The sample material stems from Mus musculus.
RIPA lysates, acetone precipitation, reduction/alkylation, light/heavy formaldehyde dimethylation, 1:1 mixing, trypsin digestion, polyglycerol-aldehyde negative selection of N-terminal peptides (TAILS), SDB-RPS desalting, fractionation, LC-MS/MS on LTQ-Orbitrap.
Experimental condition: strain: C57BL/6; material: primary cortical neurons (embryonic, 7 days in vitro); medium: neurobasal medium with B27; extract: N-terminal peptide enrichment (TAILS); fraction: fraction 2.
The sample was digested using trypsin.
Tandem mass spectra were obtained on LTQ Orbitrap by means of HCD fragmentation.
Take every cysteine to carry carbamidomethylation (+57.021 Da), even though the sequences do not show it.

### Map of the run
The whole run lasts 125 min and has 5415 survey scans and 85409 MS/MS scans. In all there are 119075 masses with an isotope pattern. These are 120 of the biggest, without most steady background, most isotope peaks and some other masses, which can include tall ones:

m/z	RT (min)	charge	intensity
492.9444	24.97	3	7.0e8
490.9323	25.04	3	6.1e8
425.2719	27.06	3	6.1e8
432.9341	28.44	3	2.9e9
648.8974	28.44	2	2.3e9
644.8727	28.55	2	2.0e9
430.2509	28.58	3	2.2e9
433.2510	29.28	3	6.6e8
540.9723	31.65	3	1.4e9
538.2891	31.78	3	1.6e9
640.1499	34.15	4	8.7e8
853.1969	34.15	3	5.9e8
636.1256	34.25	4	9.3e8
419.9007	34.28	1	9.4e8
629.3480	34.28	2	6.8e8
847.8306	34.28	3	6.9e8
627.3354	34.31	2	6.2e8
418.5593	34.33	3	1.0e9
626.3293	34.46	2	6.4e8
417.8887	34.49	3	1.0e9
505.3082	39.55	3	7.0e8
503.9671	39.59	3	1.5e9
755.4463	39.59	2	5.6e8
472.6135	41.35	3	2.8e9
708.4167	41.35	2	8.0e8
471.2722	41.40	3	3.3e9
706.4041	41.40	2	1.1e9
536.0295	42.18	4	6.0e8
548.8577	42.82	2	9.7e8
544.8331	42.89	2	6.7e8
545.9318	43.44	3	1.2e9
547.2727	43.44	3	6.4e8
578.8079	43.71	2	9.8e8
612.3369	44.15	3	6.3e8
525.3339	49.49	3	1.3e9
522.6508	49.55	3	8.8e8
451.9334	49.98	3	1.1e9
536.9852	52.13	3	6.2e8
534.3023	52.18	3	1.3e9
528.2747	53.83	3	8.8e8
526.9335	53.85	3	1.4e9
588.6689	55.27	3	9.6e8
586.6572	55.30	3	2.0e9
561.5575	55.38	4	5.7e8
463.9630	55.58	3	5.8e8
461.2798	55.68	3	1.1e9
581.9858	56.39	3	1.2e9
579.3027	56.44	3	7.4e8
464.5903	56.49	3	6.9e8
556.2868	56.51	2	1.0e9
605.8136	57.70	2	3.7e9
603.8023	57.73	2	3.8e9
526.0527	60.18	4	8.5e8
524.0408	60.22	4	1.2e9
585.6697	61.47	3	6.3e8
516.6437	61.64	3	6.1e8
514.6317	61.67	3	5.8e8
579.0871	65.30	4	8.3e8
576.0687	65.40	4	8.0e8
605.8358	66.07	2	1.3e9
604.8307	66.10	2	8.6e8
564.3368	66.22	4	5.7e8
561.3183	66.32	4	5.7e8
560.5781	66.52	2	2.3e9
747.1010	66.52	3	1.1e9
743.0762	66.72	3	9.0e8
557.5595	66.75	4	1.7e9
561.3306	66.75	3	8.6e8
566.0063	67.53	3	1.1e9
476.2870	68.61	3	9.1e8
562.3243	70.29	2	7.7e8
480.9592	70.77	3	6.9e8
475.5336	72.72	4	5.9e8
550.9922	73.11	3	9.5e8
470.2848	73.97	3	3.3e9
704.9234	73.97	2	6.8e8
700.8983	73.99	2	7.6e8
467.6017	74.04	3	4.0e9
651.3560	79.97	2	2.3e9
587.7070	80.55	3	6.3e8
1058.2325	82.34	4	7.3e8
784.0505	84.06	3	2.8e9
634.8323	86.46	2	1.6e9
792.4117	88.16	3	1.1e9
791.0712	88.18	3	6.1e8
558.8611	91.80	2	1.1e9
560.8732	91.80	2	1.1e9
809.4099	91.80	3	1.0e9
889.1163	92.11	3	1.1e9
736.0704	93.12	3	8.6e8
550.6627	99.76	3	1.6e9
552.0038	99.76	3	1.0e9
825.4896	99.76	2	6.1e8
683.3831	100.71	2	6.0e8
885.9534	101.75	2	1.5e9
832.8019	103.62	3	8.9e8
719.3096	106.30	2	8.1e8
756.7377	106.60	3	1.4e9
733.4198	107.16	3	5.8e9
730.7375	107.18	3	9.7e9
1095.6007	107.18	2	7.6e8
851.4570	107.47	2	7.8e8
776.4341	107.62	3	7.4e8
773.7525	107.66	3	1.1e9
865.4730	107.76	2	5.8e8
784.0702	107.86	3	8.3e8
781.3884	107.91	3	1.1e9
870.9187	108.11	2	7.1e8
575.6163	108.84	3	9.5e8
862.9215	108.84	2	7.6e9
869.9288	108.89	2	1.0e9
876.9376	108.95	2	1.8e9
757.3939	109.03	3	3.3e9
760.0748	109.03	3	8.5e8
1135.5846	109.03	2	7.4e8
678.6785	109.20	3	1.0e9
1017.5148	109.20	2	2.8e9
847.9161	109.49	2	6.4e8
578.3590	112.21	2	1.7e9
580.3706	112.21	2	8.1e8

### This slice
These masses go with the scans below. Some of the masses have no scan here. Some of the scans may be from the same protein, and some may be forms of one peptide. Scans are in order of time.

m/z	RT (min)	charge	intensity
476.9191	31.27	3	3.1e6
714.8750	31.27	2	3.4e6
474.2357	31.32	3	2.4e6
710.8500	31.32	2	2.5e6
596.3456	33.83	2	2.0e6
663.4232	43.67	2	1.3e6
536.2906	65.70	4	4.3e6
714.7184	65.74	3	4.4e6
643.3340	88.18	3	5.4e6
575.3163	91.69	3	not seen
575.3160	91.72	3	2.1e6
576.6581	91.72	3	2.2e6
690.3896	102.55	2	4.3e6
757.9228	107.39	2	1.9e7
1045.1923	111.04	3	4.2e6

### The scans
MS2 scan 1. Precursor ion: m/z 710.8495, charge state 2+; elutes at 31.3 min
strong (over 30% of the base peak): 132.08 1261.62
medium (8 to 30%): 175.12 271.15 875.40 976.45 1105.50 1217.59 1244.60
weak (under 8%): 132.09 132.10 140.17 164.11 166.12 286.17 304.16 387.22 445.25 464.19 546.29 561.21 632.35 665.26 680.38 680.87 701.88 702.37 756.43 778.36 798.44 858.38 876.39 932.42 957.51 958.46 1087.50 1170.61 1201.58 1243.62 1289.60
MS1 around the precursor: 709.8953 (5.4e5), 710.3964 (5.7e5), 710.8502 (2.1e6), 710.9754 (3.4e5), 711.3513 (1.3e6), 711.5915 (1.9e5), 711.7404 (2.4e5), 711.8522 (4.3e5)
Fragment assignments: 175.12 (y1) | 304.16 (y2) | 464.19 (y3) | 778.36 (y6) | 875.40 (y7) | 976.45 (y8) | 1105.50 (y9) | 1261.62 (y10) | 445.25 (b3) | 546.29 (b4) | 756.43 (b6) | 957.51 (b8) | 561.21 (y4-NH3) | 858.38 (y7-NH3) | 1243.62 (y10-H2O) | 1244.60 (y10-NH3) | 132.08 (a1) | 286.17 (int K[+28.0313]E) | 387.22 (int K[+28.0313]ET)
Plausible peptides:
1. [+28.0313]-MK[+28.0313]ETPLSNCER [90%]
Protein: Exosome complex component RRP45 (Exosc9, Q9JHI7)

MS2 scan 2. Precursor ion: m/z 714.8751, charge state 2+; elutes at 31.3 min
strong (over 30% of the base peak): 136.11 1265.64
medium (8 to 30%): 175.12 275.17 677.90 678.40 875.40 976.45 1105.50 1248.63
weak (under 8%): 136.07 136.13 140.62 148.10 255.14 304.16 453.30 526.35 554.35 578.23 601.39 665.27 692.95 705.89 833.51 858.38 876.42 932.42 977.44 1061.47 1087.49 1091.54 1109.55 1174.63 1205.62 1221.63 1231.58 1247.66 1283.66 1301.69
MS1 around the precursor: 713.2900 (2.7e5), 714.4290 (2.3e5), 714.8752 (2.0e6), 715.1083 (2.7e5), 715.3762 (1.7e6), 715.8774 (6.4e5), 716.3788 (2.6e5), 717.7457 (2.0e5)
Compared with scan 1, this peptide measures about 8.05 Da heavier. Recurring here: that scan's y1, y2, y7, y8 and y9. Moved by the same mass: that scan's b3 to 453.30, b4 to 554.35.
Fragment assignments: 175.12 (y1) | 304.16 (y2) | 578.23 (y4) | 665.27 (y5) | 875.40 (y7) | 976.45 (y8) | 1105.50 (y9) | 1265.64 (y10) | 453.30 (b3) | 554.35 (b4) | 858.38 (y7-NH3) | 1087.49 (y9-H2O) | 1248.63 (y10-NH3) | 833.51 (b7-H2O) | 136.11 (a1) | 526.35 (a4)
Plausible peptides:
1. [+32.0564]-MK[+32.0564]ETPLSNCER [90%]
Protein: Exosome complex component RRP45 (Exosc9, Q9JHI7)

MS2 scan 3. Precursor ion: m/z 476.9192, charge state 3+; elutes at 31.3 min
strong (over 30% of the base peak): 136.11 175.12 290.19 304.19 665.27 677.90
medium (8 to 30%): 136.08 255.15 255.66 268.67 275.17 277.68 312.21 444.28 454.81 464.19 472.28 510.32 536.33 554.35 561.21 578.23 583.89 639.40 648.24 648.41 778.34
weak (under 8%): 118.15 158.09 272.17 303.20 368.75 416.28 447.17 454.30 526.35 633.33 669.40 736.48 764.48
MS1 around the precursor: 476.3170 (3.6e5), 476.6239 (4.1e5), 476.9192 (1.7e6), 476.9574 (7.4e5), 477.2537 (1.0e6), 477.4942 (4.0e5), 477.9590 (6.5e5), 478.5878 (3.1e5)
The same neutral mass as scan 2, in a different charge state and at about the same time. Shared peaks include scan 2's b4, y1, y4 and y5.
Fragment assignments: 175.12 (y1) | 464.19 (y3) | 578.23 (y4) | 665.27 (y5) | 554.35 (b4) | 277.68 (b4 2+) | 764.48 (b6) | 158.09 (y1-NH3) | 447.17 (y3-NH3) | 561.21 (y4-NH3) | 648.24 (y5-NH3) | 536.33 (b4-H2O) | 268.67 (b4-H2O 2+) | 136.11 (a1) | 526.35 (a4) | 736.48 (a6)
Plausible peptides:
1. [+32.0564]-MK[+32.0564]ETPLSNCER [90%]
Protein: Exosome complex component RRP45 (Exosc9, Q9JHI7)

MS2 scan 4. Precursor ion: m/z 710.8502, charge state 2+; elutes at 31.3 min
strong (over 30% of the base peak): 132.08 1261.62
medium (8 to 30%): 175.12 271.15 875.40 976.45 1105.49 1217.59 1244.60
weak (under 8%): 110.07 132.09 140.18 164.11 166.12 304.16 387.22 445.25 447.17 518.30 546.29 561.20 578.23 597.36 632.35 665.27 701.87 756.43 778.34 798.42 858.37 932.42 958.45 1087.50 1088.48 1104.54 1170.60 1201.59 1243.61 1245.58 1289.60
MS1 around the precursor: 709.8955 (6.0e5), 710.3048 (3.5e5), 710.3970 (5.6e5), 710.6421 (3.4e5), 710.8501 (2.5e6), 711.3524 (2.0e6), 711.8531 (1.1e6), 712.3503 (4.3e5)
The same precursor as scan 1 and at about the same time. The peaks in common include scan 1's b6, y1, y2, y6, y7, y8, y9 and y10.
Fragment assignments: 175.12 (y1) | 304.16 (y2) | 578.23 (y4) | 665.27 (y5) | 778.34 (y6) | 875.40 (y7) | 976.45 (y8) | 1105.49 (y9) | 1261.62 (y10) | 445.25 (b3) | 546.29 (b4) | 756.43 (b6) | 447.17 (y3-NH3) | 561.20 (y4-NH3) | 858.37 (y7-NH3) | 958.45 (y8-H2O) | 1243.61 (y10-H2O) | 1244.60 (y10-NH3) | 132.08 (a1) | 518.30 (a4) | 387.22 (int K[+28.0313]ET)
Plausible peptides:
1. [+28.0313]-MK[+28.0313]ETPLSNCER [90%]
Protein: Exosome complex component RRP45 (Exosc9, Q9JHI7)

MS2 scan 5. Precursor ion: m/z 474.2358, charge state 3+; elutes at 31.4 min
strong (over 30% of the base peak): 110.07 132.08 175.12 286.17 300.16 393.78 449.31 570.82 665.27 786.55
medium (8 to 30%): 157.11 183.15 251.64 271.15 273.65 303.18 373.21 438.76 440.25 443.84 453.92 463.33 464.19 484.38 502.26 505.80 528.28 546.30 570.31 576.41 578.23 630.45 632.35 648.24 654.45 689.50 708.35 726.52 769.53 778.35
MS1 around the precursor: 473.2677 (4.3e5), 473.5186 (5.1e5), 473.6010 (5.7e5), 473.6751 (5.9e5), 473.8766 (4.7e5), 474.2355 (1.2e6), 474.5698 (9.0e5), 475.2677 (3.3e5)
Same neutral mass as scan 4, in a different charge state and at about the same time. Shared peaks include that scan's b4, y1, y4, y5 and y6.
Fragment assignments: 175.12 (y1) | 464.19 (y3) | 578.23 (y4) | 665.27 (y5) | 778.35 (y6) | 546.30 (b4) | 273.65 (b4 2+) | 157.11 (y1-H2O) | 648.24 (y5-NH3) | 528.28 (b4-H2O) | 132.08 (a1)
Plausible peptides:
1. [+28.0313]-MK[+28.0313]ETPLSNCER [90%]
Protein: Exosome complex component RRP45 (Exosc9, Q9JHI7)

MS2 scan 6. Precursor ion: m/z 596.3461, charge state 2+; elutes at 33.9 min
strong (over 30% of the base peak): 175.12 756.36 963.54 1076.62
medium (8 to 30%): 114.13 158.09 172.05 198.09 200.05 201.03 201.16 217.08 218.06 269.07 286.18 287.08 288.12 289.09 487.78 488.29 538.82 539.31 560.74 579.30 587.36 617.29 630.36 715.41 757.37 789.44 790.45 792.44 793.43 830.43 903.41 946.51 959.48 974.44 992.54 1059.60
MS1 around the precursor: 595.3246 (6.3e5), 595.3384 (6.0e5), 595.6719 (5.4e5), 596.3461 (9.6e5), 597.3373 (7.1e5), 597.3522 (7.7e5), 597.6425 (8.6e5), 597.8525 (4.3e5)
Fragment assignments: 175.12 (y1) | 630.36 (y5) | 793.43 (y6) | 963.54 (y8) | 1076.62 (y9) | 286.18 (b3) | 158.09 (y1-NH3) | 946.51 (y8-NH3) | 1059.60 (y9-NH3) | 201.16 (a2)
Plausible peptides:
1. [+28.0313]-SLGLYGK[+28.0313]NQR [90%]
Protein: Glutathione S-transferase P 1 (Gstp1, P19157) (or a close relative)

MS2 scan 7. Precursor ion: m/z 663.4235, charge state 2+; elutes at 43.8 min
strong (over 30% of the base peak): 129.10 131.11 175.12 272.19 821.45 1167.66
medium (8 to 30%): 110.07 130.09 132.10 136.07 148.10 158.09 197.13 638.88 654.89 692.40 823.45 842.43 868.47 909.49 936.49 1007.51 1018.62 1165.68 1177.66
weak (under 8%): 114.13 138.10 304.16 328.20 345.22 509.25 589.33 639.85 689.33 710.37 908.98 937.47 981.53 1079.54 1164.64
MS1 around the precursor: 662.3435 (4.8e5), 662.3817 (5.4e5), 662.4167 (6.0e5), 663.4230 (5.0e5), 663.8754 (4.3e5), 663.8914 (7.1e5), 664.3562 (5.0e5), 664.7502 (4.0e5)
Fragment assignments: no ion series assigned
Plausible peptides: no confident match

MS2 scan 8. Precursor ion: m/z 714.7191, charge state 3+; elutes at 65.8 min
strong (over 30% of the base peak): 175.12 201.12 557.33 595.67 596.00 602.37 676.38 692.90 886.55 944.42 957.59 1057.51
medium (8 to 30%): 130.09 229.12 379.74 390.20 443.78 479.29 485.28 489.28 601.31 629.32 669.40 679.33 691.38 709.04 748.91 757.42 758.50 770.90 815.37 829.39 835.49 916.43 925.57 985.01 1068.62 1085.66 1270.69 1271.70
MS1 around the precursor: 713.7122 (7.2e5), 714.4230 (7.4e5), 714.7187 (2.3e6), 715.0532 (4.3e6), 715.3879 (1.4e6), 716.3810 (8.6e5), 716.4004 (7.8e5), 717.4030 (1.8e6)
Fragment assignments: 175.12 (y1) | 489.28 (y4) | 602.37 (y5) | 758.50 (y6) | 379.74 (y6 2+) | 886.55 (y8) | 443.78 (y8 2+) | 957.59 (y9) | 479.29 (y9 2+) | 1085.66 (y10) | 692.90 (y13 2+) | 757.42 (y14 2+) | 835.49 (y15 2+) | 595.67 (y16 3+) | 676.38 (y18 3+) | 229.12 (b2) | 629.32 (b5) | 815.37 (b7) | 944.42 (b8) | 1057.51 (b9) | 770.90 (b14 2+) | 1068.62 (y10-NH3) | 748.91 (y14-NH3 2+) | 201.12 (a2) | 916.43 (a8) | 709.04 (prec-NH3 3+) | 596.00 (y16 3+ 13C)
Plausible peptides:
1. DLEDK[+28.0313]EGEIQAGAK[+28.0313]LSLNR [90%]
Protein: Cytoplasmic dynein 1 intermediate chain 2 (Dync1i2, O88487)

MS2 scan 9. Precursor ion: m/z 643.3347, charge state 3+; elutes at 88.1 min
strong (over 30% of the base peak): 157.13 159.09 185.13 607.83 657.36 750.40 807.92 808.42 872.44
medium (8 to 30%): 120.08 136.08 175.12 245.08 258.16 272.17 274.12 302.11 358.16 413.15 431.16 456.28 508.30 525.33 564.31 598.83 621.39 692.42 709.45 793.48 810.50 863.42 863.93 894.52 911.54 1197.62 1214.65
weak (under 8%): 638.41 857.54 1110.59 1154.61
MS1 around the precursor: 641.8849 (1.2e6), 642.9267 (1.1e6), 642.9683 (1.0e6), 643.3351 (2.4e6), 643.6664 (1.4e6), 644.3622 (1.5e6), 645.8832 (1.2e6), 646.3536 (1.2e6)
Fragment assignments: 175.12 (y1) | 272.17 (y2) | 525.33 (y4) | 638.41 (y5) | 709.45 (y6) | 911.54 (y8) | 456.28 (y8 2+) | 564.31 (y10 2+) | 1214.65 (y11) | 607.83 (y11 2+) | 657.36 (y12 2+) | 750.40 (y13 2+) | 807.92 (y14 2+) | 872.44 (y15 2+) | 185.13 (b2) | 508.30 (y4-NH3) | 621.39 (y5-NH3) | 692.42 (y6-NH3) | 793.48 (y7-NH3) | 894.52 (y8-NH3) | 1110.59 (y10-NH3) | 1197.62 (y11-NH3) | 598.83 (y11-H2O 2+) | 863.93 (y15-NH3 2+) | 157.13 (a2) | 245.08 (int ED) | 274.12 (int DW-CO) | 302.11 (int DW) | 358.16 (int LED) | 413.15 (int EDW-H2O) | 431.16 (int EDW) | 159.09 (immonium W) | 808.42 (y14 2+ 13C)
Plausible peptides:
1. ALEDWVSSETTALPRPR [99%]
Protein: DDB1- and CUL4-associated factor 8 (Dcaf8, Q8N7N5)

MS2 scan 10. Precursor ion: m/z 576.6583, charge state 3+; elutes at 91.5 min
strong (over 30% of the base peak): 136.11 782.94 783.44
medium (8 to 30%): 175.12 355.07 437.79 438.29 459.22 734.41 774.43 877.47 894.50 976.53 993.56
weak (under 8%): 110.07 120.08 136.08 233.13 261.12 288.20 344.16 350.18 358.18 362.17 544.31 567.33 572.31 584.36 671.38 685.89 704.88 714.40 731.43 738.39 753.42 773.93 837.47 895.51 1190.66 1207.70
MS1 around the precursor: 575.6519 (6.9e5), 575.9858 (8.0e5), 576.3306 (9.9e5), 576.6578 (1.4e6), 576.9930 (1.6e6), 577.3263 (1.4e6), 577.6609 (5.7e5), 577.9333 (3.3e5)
Fragment assignments: 175.12 (y1) | 584.36 (y5) | 731.43 (y6) | 894.50 (y7) | 993.56 (y8) | 1207.70 (y10) | 685.89 (y11 2+) | 734.41 (y12 2+) | 782.94 (y13 2+) | 567.33 (y5-NH3) | 714.40 (y6-NH3) | 877.47 (y7-NH3) | 976.53 (y8-NH3) | 1190.66 (y10-NH3) | 773.93 (y13-H2O 2+) | 774.43 (y13-NH3 2+) | 136.11 (a1) | 233.13 (int PY-CO) | 261.12 (int PY) | 344.16 (int PYT-H2O) | 358.18 (int PPY) | 362.17 (int PYT) | 459.22 (int PPYT) | 572.31 (int PPYTI) | 671.38 (int PPYTIV) | 120.08 (immonium F) | 136.08 (immonium Y) | 783.44 (y13 2+ 13C)
Plausible peptides:
1. [+32.0564]-MPPYTIVYFPVRGR [90%]
Protein: Glutathione S-transferase P 1 (Gstp1, P19157)

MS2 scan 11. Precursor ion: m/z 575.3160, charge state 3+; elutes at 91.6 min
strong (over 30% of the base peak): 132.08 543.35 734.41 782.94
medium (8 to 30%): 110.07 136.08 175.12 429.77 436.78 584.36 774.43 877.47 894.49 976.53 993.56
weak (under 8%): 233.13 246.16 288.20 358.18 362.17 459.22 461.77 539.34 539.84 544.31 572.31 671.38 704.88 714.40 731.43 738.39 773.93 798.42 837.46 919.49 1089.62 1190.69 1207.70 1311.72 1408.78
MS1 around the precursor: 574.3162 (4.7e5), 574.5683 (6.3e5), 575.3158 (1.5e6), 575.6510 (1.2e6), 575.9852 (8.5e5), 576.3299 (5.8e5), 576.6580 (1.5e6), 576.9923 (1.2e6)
Relative to scan 10, this peptide measures about 4.03 Da lighter. Shared peaks include scan 10's y1, y5, y6, y7, y8, y10, y12 2+ and y13 2+.
Fragment assignments: 175.12 (y1) | 584.36 (y5) | 731.43 (y6) | 894.49 (y7) | 993.56 (y8) | 1207.70 (y10) | 734.41 (y12 2+) | 782.94 (y13 2+) | 714.40 (y6-NH3) | 877.47 (y7-NH3) | 976.53 (y8-NH3) | 1089.62 (y9-NH3) | 773.93 (y13-H2O 2+) | 774.43 (y13-NH3 2+) | 738.39 (b12-NH3 2+) | 132.08 (a1) | 358.18 (int PPY) | 362.17 (int PYT) | 459.22 (int PPYT) | 572.31 (int PPYTI) | 671.38 (int PPYTIV) | 136.08 (immonium Y)
Plausible peptides:
1. [+28.0313]-MPPYTIVYFPVRGR [90%]
Protein: Glutathione S-transferase P 1 (Gstp1, P19157)

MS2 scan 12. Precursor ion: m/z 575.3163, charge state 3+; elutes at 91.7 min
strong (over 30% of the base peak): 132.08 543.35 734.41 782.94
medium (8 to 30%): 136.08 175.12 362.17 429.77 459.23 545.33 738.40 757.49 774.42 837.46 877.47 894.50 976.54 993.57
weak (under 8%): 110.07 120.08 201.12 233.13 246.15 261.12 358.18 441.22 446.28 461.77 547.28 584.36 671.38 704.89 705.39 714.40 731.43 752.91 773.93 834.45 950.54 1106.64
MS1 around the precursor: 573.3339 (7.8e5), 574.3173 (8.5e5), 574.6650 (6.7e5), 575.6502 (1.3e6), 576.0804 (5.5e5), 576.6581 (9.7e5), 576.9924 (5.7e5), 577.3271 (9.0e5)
The same precursor as scan 11 and at about the same time. Shared peaks include scan 11's y1, y5, y6, y7, y8, y12 2+ and y13 2+.
Fragment assignments: 175.12 (y1) | 584.36 (y5) | 731.43 (y6) | 894.50 (y7) | 993.57 (y8) | 1106.64 (y9) | 734.41 (y12 2+) | 782.94 (y13 2+) | 877.47 (y7-NH3) | 976.54 (y8-NH3) | 773.93 (y13-H2O 2+) | 774.42 (y13-NH3 2+) | 738.40 (b12-NH3 2+) | 132.08 (a1) | 233.13 (int PY-CO) | 261.12 (int PY) | 358.18 (int PPY) | 362.17 (int PYT) | 459.23 (int PPYT) | 120.08 (immonium F) | 136.08 (immonium Y)
Plausible peptides:
1. [+28.0313]-MPPYTIVYFPVRGR [90%]
Protein: Glutathione S-transferase P 1 (Gstp1, P19157)

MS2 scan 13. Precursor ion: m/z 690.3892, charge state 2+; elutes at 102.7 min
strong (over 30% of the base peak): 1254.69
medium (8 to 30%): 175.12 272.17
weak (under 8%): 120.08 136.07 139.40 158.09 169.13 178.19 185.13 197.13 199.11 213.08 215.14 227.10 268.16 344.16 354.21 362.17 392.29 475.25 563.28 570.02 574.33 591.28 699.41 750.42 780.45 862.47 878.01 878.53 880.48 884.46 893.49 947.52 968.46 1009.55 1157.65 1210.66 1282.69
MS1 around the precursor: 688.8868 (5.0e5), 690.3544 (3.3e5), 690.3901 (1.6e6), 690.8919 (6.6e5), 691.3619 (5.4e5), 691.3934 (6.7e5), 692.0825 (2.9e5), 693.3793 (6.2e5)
Fragment assignments: 175.12 (y1) | 780.45 (y6) | 1157.65 (y9) | 1254.69 (y10) | 699.41 (b6) | 862.47 (b7) | 1009.55 (b8) | 158.09 (y1-NH3) | 354.21 (y3-NH3) | 169.13 (int PV-CO) | 197.13 (int PV) | 215.14 (int TI) | 344.16 (int PYT-H2O) | 362.17 (int PYT) | 475.25 (int PYTI) | 574.33 (int PYTIV) | 120.08 (immonium F) | 136.07 (immonium Y)
Plausible peptides:
1. [+28.0313]-PPYTIVYFPVR [90%]
Protein: Glutathione S-transferase P 1 (Gstp1, P19157)

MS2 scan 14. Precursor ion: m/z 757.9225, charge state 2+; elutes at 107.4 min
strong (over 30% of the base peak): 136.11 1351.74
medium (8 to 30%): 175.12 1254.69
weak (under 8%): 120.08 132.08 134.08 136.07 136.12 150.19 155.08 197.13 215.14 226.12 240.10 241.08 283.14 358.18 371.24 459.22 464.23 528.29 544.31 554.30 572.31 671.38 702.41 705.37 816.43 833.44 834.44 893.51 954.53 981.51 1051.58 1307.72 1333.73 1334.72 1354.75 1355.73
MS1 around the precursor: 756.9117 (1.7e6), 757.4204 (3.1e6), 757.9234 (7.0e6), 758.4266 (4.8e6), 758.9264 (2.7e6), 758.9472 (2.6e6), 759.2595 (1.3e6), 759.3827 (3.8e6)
Fragment assignments: 175.12 (y1) | 371.24 (y3) | 1254.69 (y10) | 1351.74 (y11) | 1333.73 (y11-H2O) | 1334.72 (y11-NH3) | 136.11 (a1) | 197.13 (int PV) | 215.14 (int TI) | 358.18 (int PPY) | 572.31 (int PPYTI) | 671.38 (int PPYTIV) | 120.08 (immonium F) | 136.07 (immonium Y)
Plausible peptides:
1. [+32.0564]-MPPYTIVYFPVR [40%]
Protein: Glutathione S-transferase P 1 (Gstp1, P19157), if the peptide is right

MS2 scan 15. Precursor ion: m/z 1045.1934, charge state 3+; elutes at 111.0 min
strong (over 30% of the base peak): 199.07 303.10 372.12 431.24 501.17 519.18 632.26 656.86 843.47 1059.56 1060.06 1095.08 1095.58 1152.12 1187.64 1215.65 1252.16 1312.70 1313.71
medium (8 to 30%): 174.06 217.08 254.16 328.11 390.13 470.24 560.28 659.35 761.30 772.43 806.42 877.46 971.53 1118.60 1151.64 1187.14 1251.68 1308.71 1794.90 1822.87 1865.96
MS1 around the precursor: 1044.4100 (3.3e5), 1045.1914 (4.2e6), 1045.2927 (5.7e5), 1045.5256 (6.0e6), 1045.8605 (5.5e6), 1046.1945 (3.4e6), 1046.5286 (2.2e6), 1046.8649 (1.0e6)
Fragment assignments: 431.24 (y5) | 560.28 (y6) | 659.35 (y7) | 772.43 (y8) | 843.47 (y9) | 971.53 (y10) | 1118.60 (y11) | 1215.65 (y12) | 1312.70 (y13) | 656.86 (y13 2+) | 1059.56 (y21 2+) | 1095.08 (y22 2+) | 1187.14 (y24 2+) | 1251.68 (y25 2+) | 174.06 (b1) | 303.10 (b2) | 390.13 (b3) | 519.18 (b4) | 632.26 (b5) | 761.30 (b6) | 372.12 (b3-H2O) | 501.17 (b4-H2O) | 199.07 (int ES-H2O) | 217.08 (int ES) | 254.16 (int PR) | 470.24 (int PPFQ) | 1060.06 (y21 2+ 13C) | 1095.58 (y22 2+ 13C) | 1187.64 (y24 2+ 13C) | 1313.71 (y13 13C)
Plausible peptides:
1. [+42.0106]-MESELEALAPRPASPAEPPFQALVEAAGGR [99%]
Protein: Uncharacterized protein C2orf72 homolog (Q9CYS6)

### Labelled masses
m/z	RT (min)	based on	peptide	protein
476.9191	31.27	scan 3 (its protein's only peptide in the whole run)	[+32.0564]-MK[+32.0564]ETPLSNCER	Exosc9 (rests on one peptide)
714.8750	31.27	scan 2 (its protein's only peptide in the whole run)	[+32.0564]-MK[+32.0564]ETPLSNCER	Exosc9 (rests on one peptide)
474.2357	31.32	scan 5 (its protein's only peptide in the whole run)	[+28.0313]-MK[+28.0313]ETPLSNCER	Exosc9 (rests on one peptide)
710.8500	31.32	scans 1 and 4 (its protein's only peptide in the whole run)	[+28.0313]-MK[+28.0313]ETPLSNCER	Exosc9 (rests on one peptide)
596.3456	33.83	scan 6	[+28.0313]-SLGLYGK[+28.0313]NQR	Gstp1 (or a close relative)
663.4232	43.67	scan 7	unknown	-
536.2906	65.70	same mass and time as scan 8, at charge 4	DLEDK[+28.0313]EGEIQAGAK[+28.0313]LSLNR	Dync1i2
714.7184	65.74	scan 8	DLEDK[+28.0313]EGEIQAGAK[+28.0313]LSLNR	Dync1i2
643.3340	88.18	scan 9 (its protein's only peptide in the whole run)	ALEDWVSSETTALPRPR	Dcaf8 (rests on one peptide)
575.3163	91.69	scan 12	[+28.0313]-MPPYTIVYFPVRGR	Gstp1
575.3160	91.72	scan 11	[+28.0313]-MPPYTIVYFPVRGR	Gstp1
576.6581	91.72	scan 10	[+32.0564]-MPPYTIVYFPVRGR	Gstp1
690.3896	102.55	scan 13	[+28.0313]-PPYTIVYFPVR	Gstp1
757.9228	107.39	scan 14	[+32.0564]-MPPYTIVYFPVR (only a guess)	Gstp1, if the peptide is right
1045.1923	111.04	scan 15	[+42.0106]-MESELEALAPRPASPAEPPFQALVEAAGGR	Uncharacterized protein C2orf72 homolog (Q9CYS6)

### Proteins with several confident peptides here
- Scans 6, 10, 11, 12 and 13: 3 peptides of Glutathione S-transferase P 1 (Gstp1, P19157). These scans cover residues 1-14 and 76-85 of its 210 residues. 1 of the peptides could also come from a close relative. Scan 14 may belong here too.